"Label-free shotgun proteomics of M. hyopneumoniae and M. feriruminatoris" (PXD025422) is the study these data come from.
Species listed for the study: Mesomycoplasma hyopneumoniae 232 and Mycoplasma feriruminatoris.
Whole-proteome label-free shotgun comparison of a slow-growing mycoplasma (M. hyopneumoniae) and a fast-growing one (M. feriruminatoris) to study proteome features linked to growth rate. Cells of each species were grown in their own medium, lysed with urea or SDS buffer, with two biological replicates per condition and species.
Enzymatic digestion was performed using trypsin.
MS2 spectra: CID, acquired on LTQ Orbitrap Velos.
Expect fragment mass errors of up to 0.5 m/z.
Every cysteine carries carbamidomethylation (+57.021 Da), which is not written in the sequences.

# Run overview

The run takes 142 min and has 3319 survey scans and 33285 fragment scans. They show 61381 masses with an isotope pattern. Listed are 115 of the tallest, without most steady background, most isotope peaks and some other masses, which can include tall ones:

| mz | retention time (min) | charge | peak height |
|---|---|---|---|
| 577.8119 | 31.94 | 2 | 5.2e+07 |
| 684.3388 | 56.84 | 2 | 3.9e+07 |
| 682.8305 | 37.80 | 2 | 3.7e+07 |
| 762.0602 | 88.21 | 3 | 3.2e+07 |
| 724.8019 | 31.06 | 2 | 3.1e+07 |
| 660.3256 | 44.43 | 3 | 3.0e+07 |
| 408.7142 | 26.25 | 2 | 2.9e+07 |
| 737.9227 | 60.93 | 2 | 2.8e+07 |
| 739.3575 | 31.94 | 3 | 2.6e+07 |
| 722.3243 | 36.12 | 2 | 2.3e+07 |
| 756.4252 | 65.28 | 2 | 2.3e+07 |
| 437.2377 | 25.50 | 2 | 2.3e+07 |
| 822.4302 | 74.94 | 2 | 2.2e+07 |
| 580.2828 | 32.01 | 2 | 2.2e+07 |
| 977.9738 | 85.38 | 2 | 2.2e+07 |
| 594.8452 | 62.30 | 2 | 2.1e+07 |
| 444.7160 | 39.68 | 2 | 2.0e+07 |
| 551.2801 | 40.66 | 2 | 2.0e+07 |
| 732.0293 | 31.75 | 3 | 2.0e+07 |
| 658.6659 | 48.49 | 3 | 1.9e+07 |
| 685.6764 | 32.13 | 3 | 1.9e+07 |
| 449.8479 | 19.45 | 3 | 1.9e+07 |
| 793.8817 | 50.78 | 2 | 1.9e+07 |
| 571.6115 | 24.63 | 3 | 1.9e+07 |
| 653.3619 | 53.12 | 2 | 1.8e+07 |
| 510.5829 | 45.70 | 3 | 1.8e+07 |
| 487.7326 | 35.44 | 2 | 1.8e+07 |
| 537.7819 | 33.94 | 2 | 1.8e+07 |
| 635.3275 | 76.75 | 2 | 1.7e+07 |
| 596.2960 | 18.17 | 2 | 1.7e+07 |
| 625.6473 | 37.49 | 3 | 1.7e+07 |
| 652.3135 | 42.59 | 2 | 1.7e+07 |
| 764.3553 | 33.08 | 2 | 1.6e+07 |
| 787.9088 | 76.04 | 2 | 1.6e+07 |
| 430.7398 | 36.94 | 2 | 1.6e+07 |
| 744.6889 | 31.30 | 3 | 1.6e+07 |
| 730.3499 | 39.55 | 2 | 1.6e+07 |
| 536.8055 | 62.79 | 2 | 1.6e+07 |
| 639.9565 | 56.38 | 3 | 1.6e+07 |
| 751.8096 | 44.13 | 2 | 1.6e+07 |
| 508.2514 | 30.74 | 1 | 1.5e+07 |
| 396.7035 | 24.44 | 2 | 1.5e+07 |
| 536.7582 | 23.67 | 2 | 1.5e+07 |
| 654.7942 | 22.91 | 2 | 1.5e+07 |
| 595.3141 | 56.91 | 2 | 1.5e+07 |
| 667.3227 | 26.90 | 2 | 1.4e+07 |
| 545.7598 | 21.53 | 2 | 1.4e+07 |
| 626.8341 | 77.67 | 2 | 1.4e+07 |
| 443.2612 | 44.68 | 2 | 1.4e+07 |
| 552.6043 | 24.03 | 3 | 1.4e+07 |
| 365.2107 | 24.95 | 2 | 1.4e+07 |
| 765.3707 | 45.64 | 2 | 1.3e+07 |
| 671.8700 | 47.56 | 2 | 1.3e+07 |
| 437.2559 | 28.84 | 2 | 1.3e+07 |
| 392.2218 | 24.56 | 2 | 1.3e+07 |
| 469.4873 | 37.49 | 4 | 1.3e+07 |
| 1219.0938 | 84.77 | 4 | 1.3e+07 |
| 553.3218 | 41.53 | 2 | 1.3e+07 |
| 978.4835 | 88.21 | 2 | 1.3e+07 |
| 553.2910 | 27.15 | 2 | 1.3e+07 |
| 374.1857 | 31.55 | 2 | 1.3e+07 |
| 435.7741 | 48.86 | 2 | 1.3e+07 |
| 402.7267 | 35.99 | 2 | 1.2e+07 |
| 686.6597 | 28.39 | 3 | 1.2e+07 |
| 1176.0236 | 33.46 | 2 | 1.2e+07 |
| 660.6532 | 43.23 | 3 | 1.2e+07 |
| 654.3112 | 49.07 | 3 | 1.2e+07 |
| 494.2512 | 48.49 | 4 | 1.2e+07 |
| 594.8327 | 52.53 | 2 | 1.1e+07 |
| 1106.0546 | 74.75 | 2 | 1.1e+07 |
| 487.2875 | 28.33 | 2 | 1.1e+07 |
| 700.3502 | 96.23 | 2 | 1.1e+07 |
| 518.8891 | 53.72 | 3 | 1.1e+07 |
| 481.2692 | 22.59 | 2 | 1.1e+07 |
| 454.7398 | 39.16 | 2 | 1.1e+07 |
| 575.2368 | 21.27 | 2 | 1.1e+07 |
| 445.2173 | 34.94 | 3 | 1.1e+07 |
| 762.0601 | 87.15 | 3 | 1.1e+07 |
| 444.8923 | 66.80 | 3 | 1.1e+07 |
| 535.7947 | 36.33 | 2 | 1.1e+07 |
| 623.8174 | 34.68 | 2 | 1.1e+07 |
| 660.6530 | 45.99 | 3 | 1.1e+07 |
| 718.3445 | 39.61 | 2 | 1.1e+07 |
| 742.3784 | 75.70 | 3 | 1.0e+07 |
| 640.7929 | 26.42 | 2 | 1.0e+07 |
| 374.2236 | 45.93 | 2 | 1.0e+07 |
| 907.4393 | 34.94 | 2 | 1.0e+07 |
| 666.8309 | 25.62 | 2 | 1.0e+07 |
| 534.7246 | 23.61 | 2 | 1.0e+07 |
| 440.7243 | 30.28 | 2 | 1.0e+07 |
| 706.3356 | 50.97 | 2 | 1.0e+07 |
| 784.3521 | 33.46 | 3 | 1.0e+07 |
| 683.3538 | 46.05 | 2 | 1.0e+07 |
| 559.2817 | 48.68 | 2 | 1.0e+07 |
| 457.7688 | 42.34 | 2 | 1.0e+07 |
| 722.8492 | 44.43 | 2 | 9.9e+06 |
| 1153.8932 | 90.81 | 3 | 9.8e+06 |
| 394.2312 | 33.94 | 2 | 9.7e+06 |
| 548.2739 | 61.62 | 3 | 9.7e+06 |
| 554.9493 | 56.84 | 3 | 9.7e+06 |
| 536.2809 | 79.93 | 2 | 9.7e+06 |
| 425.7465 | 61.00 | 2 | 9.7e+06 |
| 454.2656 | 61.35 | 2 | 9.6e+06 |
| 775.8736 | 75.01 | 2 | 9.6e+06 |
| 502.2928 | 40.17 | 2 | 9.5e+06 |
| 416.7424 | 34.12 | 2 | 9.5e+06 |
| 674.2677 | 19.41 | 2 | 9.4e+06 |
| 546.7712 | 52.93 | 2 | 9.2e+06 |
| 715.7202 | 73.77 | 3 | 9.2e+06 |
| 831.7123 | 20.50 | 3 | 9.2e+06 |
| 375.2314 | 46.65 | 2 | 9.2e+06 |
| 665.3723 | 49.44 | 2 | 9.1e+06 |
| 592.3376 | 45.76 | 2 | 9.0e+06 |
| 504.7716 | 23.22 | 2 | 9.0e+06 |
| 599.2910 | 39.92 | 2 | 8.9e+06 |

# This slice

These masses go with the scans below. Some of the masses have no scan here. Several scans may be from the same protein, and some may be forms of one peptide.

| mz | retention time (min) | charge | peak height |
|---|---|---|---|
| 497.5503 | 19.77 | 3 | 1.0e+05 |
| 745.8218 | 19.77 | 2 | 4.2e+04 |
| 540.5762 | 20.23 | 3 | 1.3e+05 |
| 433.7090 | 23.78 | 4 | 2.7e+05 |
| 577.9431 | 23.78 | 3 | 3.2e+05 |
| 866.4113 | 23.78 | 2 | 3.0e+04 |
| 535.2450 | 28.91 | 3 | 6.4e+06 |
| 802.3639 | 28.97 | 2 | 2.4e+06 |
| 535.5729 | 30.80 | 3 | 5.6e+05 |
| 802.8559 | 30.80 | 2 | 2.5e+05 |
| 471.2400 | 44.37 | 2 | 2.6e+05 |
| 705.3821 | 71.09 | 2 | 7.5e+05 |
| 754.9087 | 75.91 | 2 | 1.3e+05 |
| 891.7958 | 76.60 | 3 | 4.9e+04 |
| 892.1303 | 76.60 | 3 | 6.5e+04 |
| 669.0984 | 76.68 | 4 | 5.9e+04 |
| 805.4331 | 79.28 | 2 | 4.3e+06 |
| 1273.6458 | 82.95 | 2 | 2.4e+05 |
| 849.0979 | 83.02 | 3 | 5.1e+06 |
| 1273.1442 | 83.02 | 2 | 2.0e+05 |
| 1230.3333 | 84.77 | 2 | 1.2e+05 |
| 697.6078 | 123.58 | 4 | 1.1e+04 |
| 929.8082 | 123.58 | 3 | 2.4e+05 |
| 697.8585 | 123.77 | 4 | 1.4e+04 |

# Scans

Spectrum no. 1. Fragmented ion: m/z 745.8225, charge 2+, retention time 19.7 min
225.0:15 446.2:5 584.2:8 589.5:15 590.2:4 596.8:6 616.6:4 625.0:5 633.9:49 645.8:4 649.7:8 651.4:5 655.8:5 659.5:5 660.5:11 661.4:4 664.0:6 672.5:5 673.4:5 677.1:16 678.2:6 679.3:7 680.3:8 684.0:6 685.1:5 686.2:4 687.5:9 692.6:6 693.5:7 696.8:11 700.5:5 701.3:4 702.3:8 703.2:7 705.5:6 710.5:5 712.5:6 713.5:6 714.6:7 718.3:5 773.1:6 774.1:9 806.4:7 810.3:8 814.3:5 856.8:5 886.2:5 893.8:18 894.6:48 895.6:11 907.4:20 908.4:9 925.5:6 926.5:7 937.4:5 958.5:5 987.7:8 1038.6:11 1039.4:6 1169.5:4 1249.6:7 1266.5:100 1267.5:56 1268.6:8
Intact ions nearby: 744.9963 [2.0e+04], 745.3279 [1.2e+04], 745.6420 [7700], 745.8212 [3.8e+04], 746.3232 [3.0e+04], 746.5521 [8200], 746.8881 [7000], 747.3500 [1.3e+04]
Peak identities: 446.2 is y4; 677.1 is y7; 806.4 is y8; 907.4 is y9; 1038.6 is y10; 1169.5 is y11; 1266.5 is y12; 633.9 is y12(2+); 702.3 is y13(2+); 225.0 is b2; 584.2 is b5; 814.3 is b7; 678.2 is y7 M+1; 908.4 is y9 M+1; 1039.4 is y10 M+1; 1267.5 is y12 M+1
Match: SHPMMTEGSSNQGK (99%)
Source protein: Protein p97 cilium adhesin (P97, Q601L9, Mesomycoplasma hyopneumoniae)

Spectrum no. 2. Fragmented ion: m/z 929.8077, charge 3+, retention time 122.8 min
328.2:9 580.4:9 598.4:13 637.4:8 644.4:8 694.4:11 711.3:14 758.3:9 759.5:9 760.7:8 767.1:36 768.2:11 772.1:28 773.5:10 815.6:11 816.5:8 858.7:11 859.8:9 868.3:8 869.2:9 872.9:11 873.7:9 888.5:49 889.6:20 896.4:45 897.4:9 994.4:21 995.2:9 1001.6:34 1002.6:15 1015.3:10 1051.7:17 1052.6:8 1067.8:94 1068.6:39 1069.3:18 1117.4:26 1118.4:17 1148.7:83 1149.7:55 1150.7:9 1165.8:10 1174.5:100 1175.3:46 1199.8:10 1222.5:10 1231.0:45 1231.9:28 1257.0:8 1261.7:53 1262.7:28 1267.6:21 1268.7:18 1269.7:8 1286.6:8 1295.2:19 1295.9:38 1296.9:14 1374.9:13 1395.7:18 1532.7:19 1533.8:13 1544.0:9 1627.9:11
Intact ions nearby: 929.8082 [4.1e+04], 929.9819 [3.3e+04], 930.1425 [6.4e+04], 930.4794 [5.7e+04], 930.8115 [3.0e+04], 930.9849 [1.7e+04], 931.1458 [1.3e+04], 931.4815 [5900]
Peak identities: 888.5 is y7; 1051.7 is y8; 1267.6 is y10; 1395.7 is y11; 1532.7 is y12; 767.1 is y12(2+); 872.9 is y14(2+); 994.4 is y16(2+); 1067.8 is y17(2+); 1117.4 is y18(2+); 1174.5 is y19(2+); 1231.0 is y20(2+); 1295.2 is y21(2+); 896.4 is y22(3+); 328.2 is b3; 760.7 is b13(2+); 869.2 is b15(2+); 1015.3 is b17(2+); 637.4 is b6-NH3; 773.5 is a7; 889.6 is y7 M+1; 1052.6 is y8 M+1; 1268.7 is y10 M+1; 1533.8 is y12 M+1
Match: TPEINVFLELVHQSEYEEQEIIK (99%)
Source protein: Protein p97 cilium adhesin (P97, Q601L9, Mesomycoplasma hyopneumoniae)

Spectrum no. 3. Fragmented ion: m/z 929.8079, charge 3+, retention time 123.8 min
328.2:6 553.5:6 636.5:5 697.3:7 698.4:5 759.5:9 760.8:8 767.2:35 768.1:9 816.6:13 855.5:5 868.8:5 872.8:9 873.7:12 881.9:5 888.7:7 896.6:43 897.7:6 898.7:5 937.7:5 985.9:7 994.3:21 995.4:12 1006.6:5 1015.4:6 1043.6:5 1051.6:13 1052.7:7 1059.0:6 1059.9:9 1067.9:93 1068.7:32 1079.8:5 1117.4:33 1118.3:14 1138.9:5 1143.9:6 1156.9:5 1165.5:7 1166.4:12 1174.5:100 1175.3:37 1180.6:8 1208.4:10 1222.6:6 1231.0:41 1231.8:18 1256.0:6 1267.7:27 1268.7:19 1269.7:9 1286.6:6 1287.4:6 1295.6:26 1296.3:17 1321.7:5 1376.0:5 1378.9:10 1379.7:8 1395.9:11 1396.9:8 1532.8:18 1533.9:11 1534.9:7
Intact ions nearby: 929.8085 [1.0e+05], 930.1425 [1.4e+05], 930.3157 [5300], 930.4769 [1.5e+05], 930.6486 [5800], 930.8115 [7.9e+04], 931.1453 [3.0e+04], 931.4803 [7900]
Same precursor as scan 2. Recurring here: that scan's y12(2+), y14(2+), y16(2+), y17(2+), y18(2+), y19(2+), y20(2+) and y21(2+).
Peak identities: 759.5 is y6; 888.7 is y7; 1051.6 is y8; 1180.6 is y9; 1267.7 is y10; 1395.9 is y11; 1532.8 is y12; 767.2 is y12(2+); 816.6 is y13(2+); 872.8 is y14(2+); 937.7 is y15(2+); 994.3 is y16(2+); 1067.9 is y17(2+); 1117.4 is y18(2+); 1174.5 is y19(2+); 1231.0 is y20(2+); 1295.6 is y21(2+); 328.2 is b3; 1043.6 is b9; 1156.9 is b10; 697.3 is b12(2+); 760.8 is b13(2+); 1079.8 is b18(2+); 1143.9 is b19(2+); 1208.4 is b20(2+); 636.5 is b6-H2O; 896.6 is y22(3+) or b8-H2O; 1052.7 is y8 M+1; 1268.7 is y10 M+1; 1396.9 is y11 M+1; 1533.9 is y12 M+1
Match: TPEINVFLELVHQSEYEEQEIIK (99%)
Source protein: Protein p97 cilium adhesin (P97, Q601L9, Mesomycoplasma hyopneumoniae)

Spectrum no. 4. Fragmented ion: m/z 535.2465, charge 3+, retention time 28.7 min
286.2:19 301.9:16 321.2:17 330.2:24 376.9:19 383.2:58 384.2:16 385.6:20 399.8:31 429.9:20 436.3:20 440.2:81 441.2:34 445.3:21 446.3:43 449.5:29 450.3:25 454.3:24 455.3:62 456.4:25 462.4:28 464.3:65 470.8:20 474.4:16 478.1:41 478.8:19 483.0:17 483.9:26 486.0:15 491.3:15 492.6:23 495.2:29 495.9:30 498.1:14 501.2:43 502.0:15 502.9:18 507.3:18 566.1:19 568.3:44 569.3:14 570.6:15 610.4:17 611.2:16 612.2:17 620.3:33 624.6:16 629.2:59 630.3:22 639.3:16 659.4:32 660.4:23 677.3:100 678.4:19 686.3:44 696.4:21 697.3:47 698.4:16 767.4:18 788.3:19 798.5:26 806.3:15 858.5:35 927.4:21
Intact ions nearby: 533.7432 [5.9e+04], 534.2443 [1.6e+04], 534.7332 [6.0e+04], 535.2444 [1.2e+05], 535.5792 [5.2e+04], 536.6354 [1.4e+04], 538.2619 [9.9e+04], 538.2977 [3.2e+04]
Compared with scan 1, this peptide measures about 113.09 Da heavier. Shared peaks include scan 1's y4, y7 and y8. Moved by the same mass: scan 1's b5 to 697.3 (b6 here), b7 to 927.4 (b8 here).
Peak identities: 446.3 is y4; 620.3 is y6; 677.3 is y7; 806.3 is y8; 454.3 is y9(2+); 697.3 is b6; 798.5 is b7; 399.8 is b7(2+); 927.4 is b8; 464.3 is b8(2+); 483.9 is b9-H2O(2+); 678.4 is y7 M+1; 698.4 is b6 M+1
Match: LSHPMMTEGSSNQGK (90%)
Source protein: Protein p97 cilium adhesin (P97, Q601L9, Mesomycoplasma hyopneumoniae)

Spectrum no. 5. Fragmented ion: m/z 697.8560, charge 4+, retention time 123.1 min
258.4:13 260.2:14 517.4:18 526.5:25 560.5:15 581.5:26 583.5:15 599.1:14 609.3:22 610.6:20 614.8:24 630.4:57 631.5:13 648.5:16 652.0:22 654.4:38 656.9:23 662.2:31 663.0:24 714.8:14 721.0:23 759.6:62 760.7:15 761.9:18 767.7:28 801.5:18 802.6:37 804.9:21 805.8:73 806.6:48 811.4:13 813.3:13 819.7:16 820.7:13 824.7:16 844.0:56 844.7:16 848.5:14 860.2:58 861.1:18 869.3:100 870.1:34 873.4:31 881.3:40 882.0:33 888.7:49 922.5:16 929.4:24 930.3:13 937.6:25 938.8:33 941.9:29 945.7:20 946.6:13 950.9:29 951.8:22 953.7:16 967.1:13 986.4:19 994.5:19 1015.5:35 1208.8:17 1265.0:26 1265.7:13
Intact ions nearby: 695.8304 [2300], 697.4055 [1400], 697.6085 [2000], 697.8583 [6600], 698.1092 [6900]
Against scan 3, the neutral mass is about 0.99 Da heavier. The peaks in common include scan 3's b20(2+), y6, y7 and y16(2+).
Peak identities: 260.2 is y2; 630.4 is y5; 759.6 is y6; 888.7 is y7; 526.5 is y8(2+); 767.7 is y12(2+); 873.4 is y14(2+); 994.5 is y16(2+); 654.4 is b6; 801.5 is b7; 761.9 is b13(2+); 869.3 is b15(2+); 950.9 is b16(2+); 1015.5 is b17(2+); 1208.8 is b20(2+); 631.5 is y5 M+1; 760.7 is y6 M+1
Match: TPEINVFLELVHQ(deam)SEYEEQEIIK (75%); alternatively anything else (25%)
Source protein: Protein p97 cilium adhesin (P97, Q601L9, Mesomycoplasma hyopneumoniae), if the peptide is right

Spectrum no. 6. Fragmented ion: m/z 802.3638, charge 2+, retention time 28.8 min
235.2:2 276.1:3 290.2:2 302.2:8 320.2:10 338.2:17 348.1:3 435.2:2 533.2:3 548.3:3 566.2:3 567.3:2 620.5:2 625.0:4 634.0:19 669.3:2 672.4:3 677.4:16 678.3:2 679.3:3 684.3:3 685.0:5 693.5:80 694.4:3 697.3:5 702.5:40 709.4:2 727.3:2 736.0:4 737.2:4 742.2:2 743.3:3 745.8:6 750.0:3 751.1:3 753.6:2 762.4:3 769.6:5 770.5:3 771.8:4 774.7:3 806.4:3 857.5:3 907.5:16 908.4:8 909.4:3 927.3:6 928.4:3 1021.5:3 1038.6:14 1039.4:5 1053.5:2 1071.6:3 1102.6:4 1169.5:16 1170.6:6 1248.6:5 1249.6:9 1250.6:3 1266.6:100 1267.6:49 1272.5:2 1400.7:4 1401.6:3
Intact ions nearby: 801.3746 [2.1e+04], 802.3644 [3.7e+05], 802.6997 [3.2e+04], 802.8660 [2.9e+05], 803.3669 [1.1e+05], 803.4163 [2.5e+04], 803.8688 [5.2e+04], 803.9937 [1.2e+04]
Same neutral mass as scan 4, in a different charge state and at about the same time. Shared peaks include that scan's b6, b8, y6, y7 and y8.
Peak identities: 533.2 is y5; 620.5 is y6; 677.4 is y7; 806.4 is y8; 907.5 is y9; 1038.6 is y10; 1169.5 is y11; 1266.6 is y12; 634.0 is y12(2+); 702.5 is y13(2+); 338.2 is b3; 435.2 is b4; 566.2 is b5; 697.3 is b6; 927.3 is b8; 1071.6 is b10; 1272.5 is b12; 1400.7 is b13; 1021.5 is y10-NH3; 1248.6 is y12-H2O; 1249.6 is y12-NH3; 693.5 is y13-H2O(2+); 320.2 is b3-H2O; 548.3 is b5-H2O; 679.3 is b6-H2O; 1053.5 is b10-H2O; 669.3 is a6; 678.3 is y7 M+1; 908.4 is y9 M+1; 928.4 is b8 M+1; 1039.4 is y10 M+1; 1170.6 is y11 M+1; 1250.6 is y12-NH3 M+1; 1267.6 is y12 M+1; 1401.6 is b13 M+1
Match: LSHPMMTEGSSNQGK (99%)
Source protein: Protein p97 cilium adhesin (P97, Q601L9, Mesomycoplasma hyopneumoniae)

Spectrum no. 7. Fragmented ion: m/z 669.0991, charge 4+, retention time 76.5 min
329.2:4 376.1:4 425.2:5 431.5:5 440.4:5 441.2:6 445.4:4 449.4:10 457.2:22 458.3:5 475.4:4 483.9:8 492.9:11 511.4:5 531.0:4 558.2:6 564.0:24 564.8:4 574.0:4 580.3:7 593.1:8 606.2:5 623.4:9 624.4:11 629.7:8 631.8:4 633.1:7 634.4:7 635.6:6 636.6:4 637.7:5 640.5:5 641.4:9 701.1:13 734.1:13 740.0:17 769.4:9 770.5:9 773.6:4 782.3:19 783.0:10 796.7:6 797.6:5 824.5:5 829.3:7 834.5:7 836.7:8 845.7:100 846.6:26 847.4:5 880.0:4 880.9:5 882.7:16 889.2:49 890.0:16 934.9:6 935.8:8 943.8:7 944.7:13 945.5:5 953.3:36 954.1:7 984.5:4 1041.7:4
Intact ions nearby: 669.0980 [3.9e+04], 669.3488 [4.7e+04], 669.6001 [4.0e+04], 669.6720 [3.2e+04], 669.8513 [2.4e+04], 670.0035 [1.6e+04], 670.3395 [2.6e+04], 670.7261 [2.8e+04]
Peak identities: 445.4 is y4; 845.7 is y15(2+); 564.0 is y15(3+); 889.2 is y16(2+); 593.1 is y16(3+); 953.3 is y17(2+); 740.0 is y20(3+); 329.2 is b3; 457.2 is b5; 641.4 is b7; 769.4 is b8; 449.4 is b9(2+); 984.5 is b10; 492.9 is b10(2+); 623.4 is b7-H2O; 624.4 is b7-NH3; 458.3 is b5 M+1
Match: KAEGAPSQQSPTTELTNYLPDLGKK (90%)
Source protein: Protein p97 cilium adhesin (P97, Q601L9, Mesomycoplasma hyopneumoniae)

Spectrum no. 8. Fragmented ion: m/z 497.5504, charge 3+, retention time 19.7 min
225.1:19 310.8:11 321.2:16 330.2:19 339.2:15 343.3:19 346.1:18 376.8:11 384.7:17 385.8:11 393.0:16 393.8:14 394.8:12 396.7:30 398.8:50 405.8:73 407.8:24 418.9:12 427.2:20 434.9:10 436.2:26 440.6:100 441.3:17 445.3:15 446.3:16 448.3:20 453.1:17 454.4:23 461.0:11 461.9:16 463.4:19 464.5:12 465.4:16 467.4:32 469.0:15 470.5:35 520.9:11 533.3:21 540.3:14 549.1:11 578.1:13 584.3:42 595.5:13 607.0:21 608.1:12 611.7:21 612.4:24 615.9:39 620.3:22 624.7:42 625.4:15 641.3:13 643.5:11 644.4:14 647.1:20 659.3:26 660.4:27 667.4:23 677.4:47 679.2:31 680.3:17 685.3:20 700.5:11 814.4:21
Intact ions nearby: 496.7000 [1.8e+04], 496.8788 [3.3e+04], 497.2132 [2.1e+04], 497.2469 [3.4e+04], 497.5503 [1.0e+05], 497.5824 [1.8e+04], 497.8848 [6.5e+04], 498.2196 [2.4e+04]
Same neutral mass as scan 1, at another charge and at about the same time. Shared peaks include scan 1's b2, b5, b7, y4 and y7.
Peak identities: 446.3 is y4; 533.3 is y5; 620.3 is y6; 677.4 is y7; 339.2 is y7(2+); 454.4 is y9(2+); 225.1 is b2; 453.1 is b4; 584.3 is b5; 685.3 is b6; 343.3 is b6(2+); 814.4 is b7; 407.8 is b7(2+); 644.4 is b12(2+); 398.8 is b7-H2O(2+)
Match: SHPMMTEGSSNQGK (99%)
Source protein: Protein p97 cilium adhesin (P97, Q601L9, Mesomycoplasma hyopneumoniae)

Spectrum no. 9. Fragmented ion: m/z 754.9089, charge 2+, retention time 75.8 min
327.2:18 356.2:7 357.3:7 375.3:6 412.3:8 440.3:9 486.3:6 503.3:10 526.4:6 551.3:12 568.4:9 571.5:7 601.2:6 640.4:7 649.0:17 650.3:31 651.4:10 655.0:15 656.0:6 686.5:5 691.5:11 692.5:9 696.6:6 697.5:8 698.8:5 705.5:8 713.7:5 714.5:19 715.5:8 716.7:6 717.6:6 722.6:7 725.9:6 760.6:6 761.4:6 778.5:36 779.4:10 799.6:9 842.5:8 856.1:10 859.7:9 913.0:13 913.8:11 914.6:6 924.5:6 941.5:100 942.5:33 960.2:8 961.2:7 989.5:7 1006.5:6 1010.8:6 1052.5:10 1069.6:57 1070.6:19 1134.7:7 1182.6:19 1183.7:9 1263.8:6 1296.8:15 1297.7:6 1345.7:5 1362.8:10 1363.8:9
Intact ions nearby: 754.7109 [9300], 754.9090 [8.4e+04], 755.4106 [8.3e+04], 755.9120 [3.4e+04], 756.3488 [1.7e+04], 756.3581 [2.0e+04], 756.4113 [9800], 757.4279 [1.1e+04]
Peak identities: 375.3 is y3; 503.3 is y4; 650.3 is y5; 778.5 is y6; 941.5 is y7; 1069.6 is y8; 1182.6 is y9; 1296.8 is y10; 649.0 is y10(2+); 705.5 is y11(2+); 327.2 is b3; 440.3 is b4; 568.4 is b5; 1006.5 is b8; 1134.7 is b9; 1263.8 is b10; 1362.8 is b11; 486.3 is y4-NH3; 760.6 is y6-H2O; 761.4 is y6-NH3; 924.5 is y7-NH3; 1052.5 is y8-NH3; 526.4 is y8-H2O(2+); 551.3 is b5-NH3; 714.5 is b6-NH3; 842.5 is b7-NH3; 989.5 is b8-NH3; 1345.7 is b11-NH3; 412.3 is a4; 651.4 is y5 M+1; 715.5 is b6-NH3 M+1; 779.4 is y6 M+1; 942.5 is y7 M+1; 1070.6 is y8 M+1; 1183.7 is y9 M+1; 1297.7 is y10 M+1; 1363.8 is b11 M+1
Match: VLNLQYQFQEVK (99%)
Source protein: Protein p97 cilium adhesin (P97, Q601L9, Mesomycoplasma hyopneumoniae)

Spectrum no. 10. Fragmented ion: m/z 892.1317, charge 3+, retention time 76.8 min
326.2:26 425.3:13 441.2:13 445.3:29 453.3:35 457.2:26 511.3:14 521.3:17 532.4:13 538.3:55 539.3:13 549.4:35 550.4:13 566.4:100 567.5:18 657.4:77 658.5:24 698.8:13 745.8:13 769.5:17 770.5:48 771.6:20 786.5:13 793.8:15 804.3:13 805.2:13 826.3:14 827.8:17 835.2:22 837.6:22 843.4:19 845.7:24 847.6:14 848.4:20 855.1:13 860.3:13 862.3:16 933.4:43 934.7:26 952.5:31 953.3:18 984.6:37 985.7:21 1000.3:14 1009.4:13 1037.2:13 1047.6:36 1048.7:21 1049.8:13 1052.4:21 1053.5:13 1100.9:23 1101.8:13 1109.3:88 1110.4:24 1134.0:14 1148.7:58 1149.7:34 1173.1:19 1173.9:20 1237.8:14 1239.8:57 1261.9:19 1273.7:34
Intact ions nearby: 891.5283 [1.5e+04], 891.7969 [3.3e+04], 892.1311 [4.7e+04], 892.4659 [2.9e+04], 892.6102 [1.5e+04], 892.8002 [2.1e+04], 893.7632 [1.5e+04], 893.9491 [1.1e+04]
Peak identities: 445.3 is y4; 657.4 is y6; 770.5 is y7; 933.4 is y8; 1047.6 is y9; 1148.7 is y10; 845.7 is y15(2+); 1109.3 is y20(2+); 1173.1 is y22(2+); 1237.8 is y23(2+); 457.2 is b5; 769.5 is b8; 984.6 is b10; 952.5 is b18(2+); 658.5 is y6 M+1; 771.6 is y7 M+1; 985.7 is b10 M+1; 1048.7 is y9 M+1; 1149.7 is y10 M+1
Match: KAEGAPSQQSPTTELTNYLPDLGKK selected as M+1 (99%)
Source protein: Protein p97 cilium adhesin (P97, Q601L9, Mesomycoplasma hyopneumoniae)

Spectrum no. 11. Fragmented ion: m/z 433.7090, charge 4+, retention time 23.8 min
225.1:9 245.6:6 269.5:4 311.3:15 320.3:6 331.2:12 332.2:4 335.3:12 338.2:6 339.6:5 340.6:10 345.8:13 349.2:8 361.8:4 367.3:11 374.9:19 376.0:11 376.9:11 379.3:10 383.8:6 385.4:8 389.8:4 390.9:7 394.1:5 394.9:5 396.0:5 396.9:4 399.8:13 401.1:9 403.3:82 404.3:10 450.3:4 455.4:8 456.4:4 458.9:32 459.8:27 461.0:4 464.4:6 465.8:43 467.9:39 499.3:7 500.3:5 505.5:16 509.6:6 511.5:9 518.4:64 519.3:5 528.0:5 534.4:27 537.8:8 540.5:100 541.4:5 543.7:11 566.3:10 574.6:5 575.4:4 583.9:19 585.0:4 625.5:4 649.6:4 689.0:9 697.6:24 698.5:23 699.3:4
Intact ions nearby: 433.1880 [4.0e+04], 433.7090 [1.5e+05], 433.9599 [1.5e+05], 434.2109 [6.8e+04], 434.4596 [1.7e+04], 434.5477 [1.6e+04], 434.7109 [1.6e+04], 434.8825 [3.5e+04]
Peak identities: 331.2 is y6(2+); 374.9 is y7(2+); 403.3 is y8(2+); 467.9 is y9(2+); 518.4 is y10(2+); 583.9 is y11(2+); 465.8 is y13(3+); 511.5 is y14(3+); 540.5 is y15(3+); 338.2 is b3; 566.3 is b5; 399.8 is b7(2+); 458.9 is y9-H2O(2+)
Match: LSHPMMTEGSSNQGKK (99%)
Source protein: Protein p97 cilium adhesin (P97, Q601L9, Mesomycoplasma hyopneumoniae)

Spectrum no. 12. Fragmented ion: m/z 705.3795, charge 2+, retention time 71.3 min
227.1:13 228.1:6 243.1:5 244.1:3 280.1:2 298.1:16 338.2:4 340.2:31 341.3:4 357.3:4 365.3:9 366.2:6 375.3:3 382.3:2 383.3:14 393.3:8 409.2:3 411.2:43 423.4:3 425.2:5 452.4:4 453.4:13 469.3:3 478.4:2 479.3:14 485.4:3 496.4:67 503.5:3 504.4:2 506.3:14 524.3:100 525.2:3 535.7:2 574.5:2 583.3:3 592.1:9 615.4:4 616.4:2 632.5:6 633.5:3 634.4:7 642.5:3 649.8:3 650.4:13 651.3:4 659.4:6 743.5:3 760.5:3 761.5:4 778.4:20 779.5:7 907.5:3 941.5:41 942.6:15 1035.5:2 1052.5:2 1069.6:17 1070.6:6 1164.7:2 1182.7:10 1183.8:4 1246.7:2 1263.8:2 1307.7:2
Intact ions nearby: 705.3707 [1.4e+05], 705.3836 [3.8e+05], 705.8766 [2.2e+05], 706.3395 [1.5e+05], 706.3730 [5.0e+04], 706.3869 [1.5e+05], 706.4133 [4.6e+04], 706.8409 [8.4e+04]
Against scan 9, this peptide measures about 99.06 Da lighter. Recurring here: scan 9's y3, y4, y5, y6, y7, y8 and y9. Moved by the same mass: scan 9's b4 to 341.3 (b3 here), b5 to 469.3 (b4 here), b8 to 907.5 (b7 here), b9 to 1035.5 (b8 here), b11 to 1263.8 (b10 here).
Peak identities: 375.3 is y3; 503.5 is y4; 650.4 is y5; 778.4 is y6; 941.5 is y7; 1069.6 is y8; 1182.7 is y9; 592.1 is y9(2+); 341.3 is b3; 469.3 is b4; 907.5 is b7; 1035.5 is b8; 1263.8 is b10; 357.3 is y3-H2O; 485.4 is y4-H2O; 761.5 is y6-NH3; 1052.5 is y8-NH3; 452.4 is b4-NH3; 615.4 is b5-NH3; 743.5 is b6-NH3; 1246.7 is b10-NH3; 651.3 is y5 M+1; 779.5 is y6 M+1; 942.6 is y7 M+1; 1070.6 is y8 M+1; 1183.8 is y9 M+1
Match: LNLQYQFQEVK (99%)
Source protein: Protein p97 cilium adhesin (P97, Q601L9, Mesomycoplasma hyopneumoniae)

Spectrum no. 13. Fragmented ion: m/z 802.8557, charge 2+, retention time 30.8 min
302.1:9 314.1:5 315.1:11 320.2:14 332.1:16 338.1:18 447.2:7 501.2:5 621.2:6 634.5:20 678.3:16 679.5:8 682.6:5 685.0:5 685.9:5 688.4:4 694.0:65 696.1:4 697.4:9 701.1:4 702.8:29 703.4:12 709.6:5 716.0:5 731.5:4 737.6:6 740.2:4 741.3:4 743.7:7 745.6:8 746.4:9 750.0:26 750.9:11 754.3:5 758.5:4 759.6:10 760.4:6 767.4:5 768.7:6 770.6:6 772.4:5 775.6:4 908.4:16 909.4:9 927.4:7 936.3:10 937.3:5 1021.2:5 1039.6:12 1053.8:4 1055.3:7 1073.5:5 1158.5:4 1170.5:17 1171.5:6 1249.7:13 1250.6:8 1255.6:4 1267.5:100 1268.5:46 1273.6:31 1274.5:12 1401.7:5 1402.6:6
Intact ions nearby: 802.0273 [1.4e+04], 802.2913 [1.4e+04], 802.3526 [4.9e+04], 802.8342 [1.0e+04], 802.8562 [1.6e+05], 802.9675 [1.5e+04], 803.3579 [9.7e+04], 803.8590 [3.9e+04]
Relative to scan 6, this peptide measures about 0.98 Da heavier. Recurring here: that scan's b3, b6, b8 and y13(2+).
Peak identities: 332.1 is y3; 447.2 is y4; 621.2 is y6; 678.3 is y7; 908.4 is y9; 1039.6 is y10; 1170.5 is y11; 1267.5 is y12; 634.5 is y12(2+); 702.8 is y13(2+); 746.4 is y14(2+); 338.1 is b3; 697.4 is b6; 927.4 is b8; 1158.5 is b11; 1273.6 is b12; 1401.7 is b13; 315.1 is y3-NH3; 694.0 is y13-H2O(2+); 320.2 is b3-H2O; 1255.6 is b12-H2O; 1171.5 is y11 M+1; 1268.5 is y12 M+1; 1274.5 is b12 M+1
Match: LSHPMMTEGSSN(deam)QGK (99%)
Source protein: Protein p97 cilium adhesin (P97, Q601L9, Mesomycoplasma hyopneumoniae)

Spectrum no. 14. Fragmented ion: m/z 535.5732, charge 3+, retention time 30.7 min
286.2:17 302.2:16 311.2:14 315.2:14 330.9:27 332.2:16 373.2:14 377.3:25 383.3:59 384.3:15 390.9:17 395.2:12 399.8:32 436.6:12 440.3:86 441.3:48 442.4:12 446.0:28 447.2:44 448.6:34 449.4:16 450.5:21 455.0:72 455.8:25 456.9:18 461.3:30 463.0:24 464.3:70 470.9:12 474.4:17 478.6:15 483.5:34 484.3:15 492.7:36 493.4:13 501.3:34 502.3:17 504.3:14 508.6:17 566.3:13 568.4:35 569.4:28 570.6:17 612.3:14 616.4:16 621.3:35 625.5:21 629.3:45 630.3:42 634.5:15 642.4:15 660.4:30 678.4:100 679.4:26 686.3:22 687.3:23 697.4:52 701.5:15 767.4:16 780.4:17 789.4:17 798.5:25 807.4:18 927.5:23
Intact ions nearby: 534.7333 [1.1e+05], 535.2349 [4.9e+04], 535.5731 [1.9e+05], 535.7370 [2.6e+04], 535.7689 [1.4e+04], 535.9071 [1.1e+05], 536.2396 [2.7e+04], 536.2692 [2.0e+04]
The same neutral mass as scan 13, at another charge and at about the same time. Shared peaks include scan 13's b6, b8, y3, y4, y6, y7 and y12(2+).
Peak identities: 332.2 is y3; 447.2 is y4; 621.3 is y6; 311.2 is y6(2+); 678.4 is y7; 807.4 is y8; 455.0 is y9(2+); 634.5 is y12(2+); 566.3 is b5; 697.4 is b6; 798.5 is b7; 399.8 is b7(2+); 927.5 is b8; 464.3 is b8(2+); 492.7 is b9(2+); 701.5 is b13(2+); 780.4 is b7-H2O; 390.9 is b7-H2O(2+)
Match: LSHPMMTEGSSN(deam)QGK (95%)
Source protein: Protein p97 cilium adhesin (P97, Q601L9, Mesomycoplasma hyopneumoniae)

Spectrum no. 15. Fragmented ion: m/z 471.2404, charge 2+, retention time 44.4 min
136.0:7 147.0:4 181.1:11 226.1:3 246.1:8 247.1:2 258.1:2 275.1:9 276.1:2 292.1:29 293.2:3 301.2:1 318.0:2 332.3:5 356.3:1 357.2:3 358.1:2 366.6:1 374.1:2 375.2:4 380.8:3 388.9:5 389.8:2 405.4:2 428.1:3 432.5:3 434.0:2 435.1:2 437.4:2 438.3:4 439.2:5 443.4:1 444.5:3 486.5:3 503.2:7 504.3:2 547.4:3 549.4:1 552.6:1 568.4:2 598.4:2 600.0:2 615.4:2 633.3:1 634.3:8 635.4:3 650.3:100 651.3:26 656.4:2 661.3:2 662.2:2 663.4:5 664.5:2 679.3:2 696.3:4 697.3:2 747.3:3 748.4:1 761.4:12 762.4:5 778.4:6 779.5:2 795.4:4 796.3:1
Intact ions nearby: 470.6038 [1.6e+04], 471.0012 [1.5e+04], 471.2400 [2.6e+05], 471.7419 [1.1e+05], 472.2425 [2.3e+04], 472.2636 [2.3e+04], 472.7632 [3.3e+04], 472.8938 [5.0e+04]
Relative to scan 12, this peptide measures about 468.28 Da lighter. Recurring here: that scan's y3, y4 and y5. Moved by the same mass: that scan's b7 to 439.2 (b3 here), b10 to 795.4 (b6 here).
Peak identities: 147.0 is y1; 246.1 is y2; 375.2 is y3; 503.2 is y4; 650.3 is y5; 292.1 is b2; 439.2 is b3; 696.3 is b5; 795.4 is b6; 357.2 is y3-H2O; 761.4 is y6-NH3; 275.1 is b2-NH3; 679.3 is b5-NH3; 504.3 is y4 M+1; 651.3 is y5 M+1; 697.3 is b5 M+1; 762.4 is y6-NH3 M+1; 796.3 is b6 M+1
Match: YQFQEVK (99%)
Source protein: Protein p97 cilium adhesin (P97, Q601L9, Mesomycoplasma hyopneumoniae)

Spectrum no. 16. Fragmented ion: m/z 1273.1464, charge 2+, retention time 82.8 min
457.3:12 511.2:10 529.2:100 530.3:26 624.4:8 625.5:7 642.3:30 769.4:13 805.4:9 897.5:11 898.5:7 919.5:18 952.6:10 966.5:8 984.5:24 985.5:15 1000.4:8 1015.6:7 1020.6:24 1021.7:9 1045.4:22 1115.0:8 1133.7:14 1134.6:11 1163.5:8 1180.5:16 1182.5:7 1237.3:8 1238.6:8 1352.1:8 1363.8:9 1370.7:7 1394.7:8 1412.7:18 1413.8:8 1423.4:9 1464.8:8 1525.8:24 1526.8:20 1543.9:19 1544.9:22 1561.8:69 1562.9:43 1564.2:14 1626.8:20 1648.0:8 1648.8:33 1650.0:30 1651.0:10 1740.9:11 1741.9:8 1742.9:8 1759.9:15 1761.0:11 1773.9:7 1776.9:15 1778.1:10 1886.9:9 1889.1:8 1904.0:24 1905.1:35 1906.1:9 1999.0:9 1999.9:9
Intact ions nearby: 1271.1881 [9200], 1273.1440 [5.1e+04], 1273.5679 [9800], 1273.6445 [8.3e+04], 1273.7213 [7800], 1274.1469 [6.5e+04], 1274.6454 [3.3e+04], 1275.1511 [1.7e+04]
Against scan 7, the neutral mass is about 128.09 Da lighter. Recurring here: that scan's b5, b8 and b10.
Peak identities: 529.2 is y5; 642.3 is y6; 805.4 is y7; 919.5 is y8; 1020.6 is y9; 1133.7 is y10; 1363.8 is y12; 1464.8 is y13; 1561.8 is y14; 1648.8 is y15; 1776.9 is y16; 1905.1 is y17; 457.3 is b5; 769.4 is b8; 897.5 is b9; 984.5 is b10; 1182.5 is b12; 1412.7 is b14; 1525.8 is b15; 1626.8 is b16; 1740.9 is b17; 1904.0 is b18; 952.6 is b18(2+); 1115.0 is b21(2+); 1543.9 is y14-H2O; 1759.9 is y16-NH3; 966.5 is b10-H2O; 1394.7 is b14-H2O; 1886.9 is b18-NH3; 1999.0 is b19-H2O; 624.4 is y6-H2O or b7-NH3; 530.3 is y5 M+1; 898.5 is b9 M+1; 985.5 is b10 M+1; 1021.7 is y9 M+1; 1134.6 is y10 M+1; 1413.8 is b14 M+1; 1526.8 is b15 M+1; 1562.9 is y14 M+1; 1650.0 is y15 M+1; 1741.9 is b17 M+1; 1761.0 is y16-NH3 M+1; 1906.1 is y17 M+1; 1999.9 is b19-H2O M+1
Match: KAEGAPSQQSPTTELTNYLPDLGK (99%)
Source protein: Protein p97 cilium adhesin (P97, Q601L9, Mesomycoplasma hyopneumoniae)

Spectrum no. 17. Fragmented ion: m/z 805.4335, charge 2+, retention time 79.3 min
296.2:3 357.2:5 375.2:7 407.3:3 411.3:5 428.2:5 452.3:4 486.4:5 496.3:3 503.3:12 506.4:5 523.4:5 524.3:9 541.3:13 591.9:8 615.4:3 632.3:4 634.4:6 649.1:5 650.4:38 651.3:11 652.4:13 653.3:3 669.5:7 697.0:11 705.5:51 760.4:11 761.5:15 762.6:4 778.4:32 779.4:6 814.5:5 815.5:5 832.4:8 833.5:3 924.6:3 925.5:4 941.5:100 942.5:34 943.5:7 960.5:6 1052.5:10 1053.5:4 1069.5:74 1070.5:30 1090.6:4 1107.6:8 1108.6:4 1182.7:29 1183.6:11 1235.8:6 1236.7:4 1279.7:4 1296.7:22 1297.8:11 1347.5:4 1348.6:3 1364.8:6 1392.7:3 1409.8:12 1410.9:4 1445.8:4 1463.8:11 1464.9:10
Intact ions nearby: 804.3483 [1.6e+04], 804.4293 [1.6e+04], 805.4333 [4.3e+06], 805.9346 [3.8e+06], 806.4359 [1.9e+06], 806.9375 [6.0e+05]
Compared with scan 9, this peptide measures about 101.05 Da heavier. Recurring here: scan 9's y4, y5, y6, y7, y8, y9, y10 and y11(2+). Shifted by that mass: that scan's b3 to 428.2 (b4 here), b4 to 541.3 (b5 here), b5 to 669.5 (b6 here), b8 to 1107.6 (b9 here), b10 to 1364.8 (b11 here).
Peak identities: 375.2 is y3; 503.3 is y4; 650.4 is y5; 778.4 is y6; 941.5 is y7; 1069.5 is y8; 1182.7 is y9; 591.9 is y9(2+); 1296.7 is y10; 1409.8 is y11; 705.5 is y11(2+); 428.2 is b4; 541.3 is b5; 669.5 is b6; 832.4 is b7; 960.5 is b8; 1107.6 is b9; 1364.8 is b11; 1463.8 is b12; 357.2 is y3-H2O; 486.4 is y4-NH3; 632.3 is y5-H2O; 760.4 is y6-H2O; 761.5 is y6-NH3; 924.6 is y7-NH3; 1052.5 is y8-NH3; 1279.7 is y10-NH3; 1392.7 is y11-NH3; 296.2 is b3-H2O; 411.3 is b4-NH3; 523.4 is b5-H2O; 524.3 is b5-NH3; 652.4 is b6-NH3; 814.5 is b7-H2O; 815.5 is b7-NH3; 1090.6 is b9-NH3; 1445.8 is b12-H2O; 651.3 is y5 M+1; 653.3 is b6-NH3 M+1; 762.6 is y6-NH3 M+1; 779.4 is y6 M+1; 833.5 is b7 M+1; 942.5 is y7 M+1; 1053.5 is y8-NH3 M+1; 1070.5 is y8 M+1; 1108.6 is b9 M+1; 1183.6 is y9 M+1; 1297.8 is y10 M+1; 1410.9 is y11 M+1; 1464.9 is b12 M+1
Match: TVLNLQYQFQEVK (99%)
Source protein: Protein p97 cilium adhesin (P97, Q601L9, Mesomycoplasma hyopneumoniae)

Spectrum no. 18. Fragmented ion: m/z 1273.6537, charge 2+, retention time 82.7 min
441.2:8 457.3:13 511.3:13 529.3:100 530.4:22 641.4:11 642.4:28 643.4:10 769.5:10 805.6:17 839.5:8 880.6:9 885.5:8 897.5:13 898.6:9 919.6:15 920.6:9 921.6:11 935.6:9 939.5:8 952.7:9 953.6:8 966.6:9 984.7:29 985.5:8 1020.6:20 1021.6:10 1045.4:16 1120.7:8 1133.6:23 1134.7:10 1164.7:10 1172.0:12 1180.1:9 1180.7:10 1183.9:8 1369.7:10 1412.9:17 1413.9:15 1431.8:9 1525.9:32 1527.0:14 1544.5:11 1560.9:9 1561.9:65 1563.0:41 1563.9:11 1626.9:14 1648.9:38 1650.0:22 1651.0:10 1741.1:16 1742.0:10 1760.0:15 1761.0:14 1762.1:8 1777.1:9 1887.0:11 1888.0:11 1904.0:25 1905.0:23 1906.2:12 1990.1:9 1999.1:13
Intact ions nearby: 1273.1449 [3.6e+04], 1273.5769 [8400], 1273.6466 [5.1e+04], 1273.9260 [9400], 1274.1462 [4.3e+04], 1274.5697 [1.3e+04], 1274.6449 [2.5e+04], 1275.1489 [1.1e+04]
Peak identities: 529.3 is y5; 642.4 is y6; 805.6 is y7; 919.6 is y8; 1020.6 is y9; 1133.6 is y10; 1561.9 is y14; 1648.9 is y15; 1777.1 is y16; 1905.0 is y17; 1045.4 is y19(2+); 457.3 is b5; 641.4 is b7; 769.5 is b8; 897.5 is b9; 984.7 is b10; 1525.9 is b15; 1626.9 is b16; 1904.0 is b18; 952.7 is b18(2+); 1760.0 is y16-NH3; 880.6 is b9-NH3; 966.6 is b10-H2O; 1164.7 is b12-H2O; 1999.1 is b19-H2O; 1887.0 is y17-H2O or b18-NH3; 530.4 is y5 M+1; 643.4 is y6 M+1; 898.6 is b9 M+1; 920.6 is y8 M+1; 985.5 is b10 M+1; 1021.6 is y9 M+1; 1134.7 is y10 M+1; 1527.0 is b15 M+1; 1563.0 is y14 M+1; 1650.0 is y15 M+1; 1761.0 is y16-NH3 M+1; 1906.2 is y17 M+1
Match: KAEGAPSQQSPTTELTNYLPDLGK selected as M+1 (99%)
Source protein: Protein p97 cilium adhesin (P97, Q601L9, Mesomycoplasma hyopneumoniae)

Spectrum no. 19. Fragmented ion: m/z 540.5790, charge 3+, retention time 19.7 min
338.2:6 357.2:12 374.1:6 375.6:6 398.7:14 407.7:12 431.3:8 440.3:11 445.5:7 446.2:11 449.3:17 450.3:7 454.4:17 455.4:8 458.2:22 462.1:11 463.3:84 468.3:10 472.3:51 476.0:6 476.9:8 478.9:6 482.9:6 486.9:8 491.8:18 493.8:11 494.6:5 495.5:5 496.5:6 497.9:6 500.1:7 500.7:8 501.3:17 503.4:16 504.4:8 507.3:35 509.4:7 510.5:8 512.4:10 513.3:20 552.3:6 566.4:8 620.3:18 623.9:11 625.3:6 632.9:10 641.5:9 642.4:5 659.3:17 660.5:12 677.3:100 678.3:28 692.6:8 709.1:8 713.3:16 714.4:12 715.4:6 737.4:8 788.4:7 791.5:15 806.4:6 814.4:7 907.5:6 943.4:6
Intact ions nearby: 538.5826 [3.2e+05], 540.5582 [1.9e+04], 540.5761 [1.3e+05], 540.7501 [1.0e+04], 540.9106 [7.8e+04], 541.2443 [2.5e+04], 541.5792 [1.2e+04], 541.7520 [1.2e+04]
Against scan 4, the neutral mass is about 16.00 Da heavier. Shared peaks include that scan's y4, y6, y7, y8 and y9(2+). Shifted by that mass, divided by the ion's charge: scan 4's b6 to 713.3, b7 to 814.4, b7(2+) to 407.7, b8 to 943.4, b8(2+) to 472.3.
Peak identities: 446.2 is y4; 620.3 is y6; 677.3 is y7; 806.4 is y8; 907.5 is y9; 454.4 is y9(2+); 338.2 is b3; 566.4 is b5; 713.3 is b6; 357.2 is b6(2+); 814.4 is b7; 407.7 is b7(2+); 943.4 is b8; 472.3 is b8(2+); 500.7 is b9(2+); 737.4 is b14(2+); 398.7 is b7-H2O(2+); 463.3 is b8-H2O(2+); 491.8 is b9-H2O(2+); 678.3 is y7 M+1
Match: LSHPMM(ox)TEGSSNQGK (75%); alternatively LSHPM(ox)MTEGSSNQGK (25%)
Source protein: Protein p97 cilium adhesin (P97, Q601L9, Mesomycoplasma hyopneumoniae)

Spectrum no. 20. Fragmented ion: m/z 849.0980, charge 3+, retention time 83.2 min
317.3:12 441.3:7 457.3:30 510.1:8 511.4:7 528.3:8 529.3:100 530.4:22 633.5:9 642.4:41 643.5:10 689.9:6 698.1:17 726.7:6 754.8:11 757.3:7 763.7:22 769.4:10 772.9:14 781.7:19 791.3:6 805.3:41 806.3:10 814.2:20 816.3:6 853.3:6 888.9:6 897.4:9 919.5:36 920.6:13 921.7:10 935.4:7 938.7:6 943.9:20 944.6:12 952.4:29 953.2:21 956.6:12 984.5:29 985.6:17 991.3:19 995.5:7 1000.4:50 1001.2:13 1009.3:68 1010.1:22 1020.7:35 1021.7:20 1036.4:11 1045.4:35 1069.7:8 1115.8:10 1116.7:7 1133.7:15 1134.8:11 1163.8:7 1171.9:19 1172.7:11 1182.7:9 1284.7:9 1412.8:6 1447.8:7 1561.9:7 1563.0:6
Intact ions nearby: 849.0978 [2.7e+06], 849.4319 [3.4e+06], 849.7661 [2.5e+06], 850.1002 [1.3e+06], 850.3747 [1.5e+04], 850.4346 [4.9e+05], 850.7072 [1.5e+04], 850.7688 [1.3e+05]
Same neutral mass as scan 16, at another charge and at about the same time. The peaks in common include scan 16's b14, b18(2+), y5, y6, y8, y9, y10 and y14.
Peak identities: 317.3 is y3; 529.3 is y5; 642.4 is y6; 919.5 is y8; 1020.7 is y9; 1133.7 is y10; 1561.9 is y14; 781.7 is y14(2+); 888.9 is y16(2+); 1045.4 is y19(2+); 457.3 is b5; 769.4 is b8; 897.4 is b9; 984.5 is b10; 1182.7 is b12; 1412.8 is b14; 763.7 is b15(2+); 814.2 is b16(2+); 952.4 is b18(2+); 1009.3 is b19(2+); 1171.9 is b22(2+); 1447.8 is y13-NH3; 633.5 is b13-H2O(2+); 530.4 is y5 M+1; 643.5 is y6 M+1; 920.6 is y8 M+1; 985.6 is b10 M+1; 1021.7 is y9 M+1; 1134.8 is y10 M+1; 1563.0 is y14 M+1
Match: KAEGAPSQQSPTTELTNYLPDLGK (99%)
Source protein: Protein p97 cilium adhesin (P97, Q601L9, Mesomycoplasma hyopneumoniae)

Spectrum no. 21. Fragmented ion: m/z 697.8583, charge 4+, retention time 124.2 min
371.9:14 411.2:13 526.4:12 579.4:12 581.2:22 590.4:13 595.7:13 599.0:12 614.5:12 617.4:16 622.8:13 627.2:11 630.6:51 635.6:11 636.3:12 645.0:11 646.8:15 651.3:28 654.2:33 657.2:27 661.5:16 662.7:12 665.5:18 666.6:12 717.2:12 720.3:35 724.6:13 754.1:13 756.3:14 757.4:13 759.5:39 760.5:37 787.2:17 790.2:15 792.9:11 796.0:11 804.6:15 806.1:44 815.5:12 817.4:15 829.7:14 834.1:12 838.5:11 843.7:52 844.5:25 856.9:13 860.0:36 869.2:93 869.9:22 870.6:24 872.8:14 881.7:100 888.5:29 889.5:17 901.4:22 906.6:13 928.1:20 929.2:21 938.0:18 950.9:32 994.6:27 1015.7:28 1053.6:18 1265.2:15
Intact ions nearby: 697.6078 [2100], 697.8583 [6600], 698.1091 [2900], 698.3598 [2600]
Peak identities: 630.6 is y5; 759.5 is y6; 888.5 is y7; 526.4 is y8(2+); 654.2 is b6; 804.6 is b14(2+); 869.2 is b15(2+); 950.9 is b16(2+); 870.6 is y7-H2O; 636.3 is b6-H2O; 860.0 is b15-H2O(2+); 889.5 is y7 M+1
Match: TPEINVFLELVHQSEYEEQEIIK selected as M+1 (50%); alternatively TPEINVFLELVHQ(deam)SEYEEQEIIK (35%); alternatively anything else (15%)
Source protein: Protein p97 cilium adhesin (P97, Q601L9, Mesomycoplasma hyopneumoniae)

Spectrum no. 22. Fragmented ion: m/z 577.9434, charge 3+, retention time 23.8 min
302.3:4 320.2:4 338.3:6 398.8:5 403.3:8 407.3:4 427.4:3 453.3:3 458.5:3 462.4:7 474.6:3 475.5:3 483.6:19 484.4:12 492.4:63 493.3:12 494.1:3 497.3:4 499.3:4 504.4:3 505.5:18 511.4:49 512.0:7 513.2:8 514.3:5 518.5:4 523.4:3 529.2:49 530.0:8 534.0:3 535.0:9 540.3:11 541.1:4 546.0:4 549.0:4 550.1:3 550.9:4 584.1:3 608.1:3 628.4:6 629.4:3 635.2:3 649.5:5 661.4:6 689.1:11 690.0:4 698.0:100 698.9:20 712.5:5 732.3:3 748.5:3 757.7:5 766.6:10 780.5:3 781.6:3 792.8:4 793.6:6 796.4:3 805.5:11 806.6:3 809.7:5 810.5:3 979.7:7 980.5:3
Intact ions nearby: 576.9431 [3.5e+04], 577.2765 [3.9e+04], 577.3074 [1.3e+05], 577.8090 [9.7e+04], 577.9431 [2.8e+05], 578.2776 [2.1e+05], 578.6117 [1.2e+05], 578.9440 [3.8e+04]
The same neutral mass as scan 11, at another charge and at about the same time. Recurring here: scan 11's b3, y8(2+), y14(3+) and y15(3+).
Peak identities: 661.4 is y6; 748.5 is y7; 805.5 is y8; 403.3 is y8(2+); 649.5 is y12(2+); 698.0 is y13(2+); 766.6 is y14(2+); 511.4 is y14(3+); 540.3 is y15(3+); 338.3 is b3; 492.4 is b9(2+); 529.2 is b15(3+); 689.1 is y13-H2O(2+); 505.5 is y14-H2O(3+); 483.6 is b9-H2O(2+); 806.6 is y8 M+1
Match: LSHPMMTEGSSNQGKK (99%)
Source protein: Protein p97 cilium adhesin (P97, Q601L9, Mesomycoplasma hyopneumoniae)

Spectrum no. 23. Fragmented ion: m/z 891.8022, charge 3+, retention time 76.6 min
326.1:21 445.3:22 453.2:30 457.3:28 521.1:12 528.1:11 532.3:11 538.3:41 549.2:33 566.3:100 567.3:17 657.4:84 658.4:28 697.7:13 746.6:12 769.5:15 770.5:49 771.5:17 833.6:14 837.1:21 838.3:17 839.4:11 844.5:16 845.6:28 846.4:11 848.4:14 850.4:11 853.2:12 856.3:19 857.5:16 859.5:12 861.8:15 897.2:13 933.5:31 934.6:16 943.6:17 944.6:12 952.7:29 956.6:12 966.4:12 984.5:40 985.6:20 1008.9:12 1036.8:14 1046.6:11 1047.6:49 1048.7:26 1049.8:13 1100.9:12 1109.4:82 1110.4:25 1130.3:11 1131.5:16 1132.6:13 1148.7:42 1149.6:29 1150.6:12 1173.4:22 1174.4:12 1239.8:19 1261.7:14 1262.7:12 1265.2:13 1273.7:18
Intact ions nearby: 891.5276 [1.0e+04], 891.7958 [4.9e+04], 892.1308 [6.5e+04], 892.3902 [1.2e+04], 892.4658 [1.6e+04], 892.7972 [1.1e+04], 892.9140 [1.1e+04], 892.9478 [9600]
The same neutral mass as scan 7, in a different charge state and at about the same time. Recurring here: scan 7's b5, b8, b10, y4 and y15(2+).
Peak identities: 445.3 is y4; 657.4 is y6; 770.5 is y7; 933.5 is y8; 1047.6 is y9; 1148.7 is y10; 1261.7 is y11; 746.6 is y13(2+); 845.6 is y15(2+); 1109.4 is y20(2+); 1173.4 is y22(2+); 457.3 is b5; 769.5 is b8; 984.5 is b10; 943.6 is b18-H2O(2+); 658.4 is y6 M+1; 771.5 is y7 M+1; 934.6 is y8 M+1; 985.6 is b10 M+1; 1048.7 is y9 M+1; 1149.6 is y10 M+1; 1262.7 is y11 M+1
Match: KAEGAPSQQSPTTELTNYLPDLGKK (90%)
Source protein: Protein p97 cilium adhesin (P97, Q601L9, Mesomycoplasma hyopneumoniae)

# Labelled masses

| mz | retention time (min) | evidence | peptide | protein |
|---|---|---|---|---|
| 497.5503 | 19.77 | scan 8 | SHPMMTEGSSNQGK | P97 |
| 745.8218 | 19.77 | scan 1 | SHPMMTEGSSNQGK | P97 |
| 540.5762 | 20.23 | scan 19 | LSHPMM(ox)TEGSSNQGK (site uncertain) | P97 |
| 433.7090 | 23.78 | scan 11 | LSHPMMTEGSSNQGKK | P97 |
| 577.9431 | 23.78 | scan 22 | LSHPMMTEGSSNQGKK | P97 |
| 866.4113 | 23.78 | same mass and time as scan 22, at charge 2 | LSHPMMTEGSSNQGKK | P97 |
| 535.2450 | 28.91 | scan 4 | LSHPMMTEGSSNQGK | P97 |
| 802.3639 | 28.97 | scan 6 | LSHPMMTEGSSNQGK | P97 |
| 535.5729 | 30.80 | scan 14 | LSHPMMTEGSSN(deam)QGK | P97 |
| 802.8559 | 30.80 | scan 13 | LSHPMMTEGSSN(deam)QGK | P97 |
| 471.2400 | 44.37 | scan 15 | YQFQEVK | P97 |
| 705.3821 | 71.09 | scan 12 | LNLQYQFQEVK | P97 |
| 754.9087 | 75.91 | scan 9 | VLNLQYQFQEVK | P97 |
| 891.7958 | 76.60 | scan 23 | KAEGAPSQQSPTTELTNYLPDLGKK | P97 |
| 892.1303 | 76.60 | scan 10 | KAEGAPSQQSPTTELTNYLPDLGKK selected as M+1 | P97 |
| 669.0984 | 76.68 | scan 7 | KAEGAPSQQSPTTELTNYLPDLGKK | P97 |
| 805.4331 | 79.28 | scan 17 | TVLNLQYQFQEVK | P97 |
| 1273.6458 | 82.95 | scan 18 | KAEGAPSQQSPTTELTNYLPDLGK selected as M+1 | P97 |
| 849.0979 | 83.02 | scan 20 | KAEGAPSQQSPTTELTNYLPDLGK | P97 |
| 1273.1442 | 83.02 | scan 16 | KAEGAPSQQSPTTELTNYLPDLGK | P97 |
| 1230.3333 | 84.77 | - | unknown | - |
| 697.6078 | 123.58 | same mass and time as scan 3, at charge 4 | TPEINVFLELVHQSEYEEQEIIK | P97 |
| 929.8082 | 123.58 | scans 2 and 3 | TPEINVFLELVHQSEYEEQEIIK | P97 |
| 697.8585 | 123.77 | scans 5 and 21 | TPEINVFLELVHQ(deam)SEYEEQEIIK (uncertain) | P97, if the peptide is right |

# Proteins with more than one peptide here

- Scans 1, 2, 3, 4, 6, 7, 8, 9, 10, 11, 12, 13, 14, 15, 16, 17, 18, 19, 20, 21, 22 and 23: 10 peptides of Protein p97 cilium adhesin (P97, Q601L9, Mesomycoplasma hyopneumoniae). These scans cover residues 925-947, 952-964, 973-988 and 1018-1042 of its 1108 residues. Scan 5 may belong here too.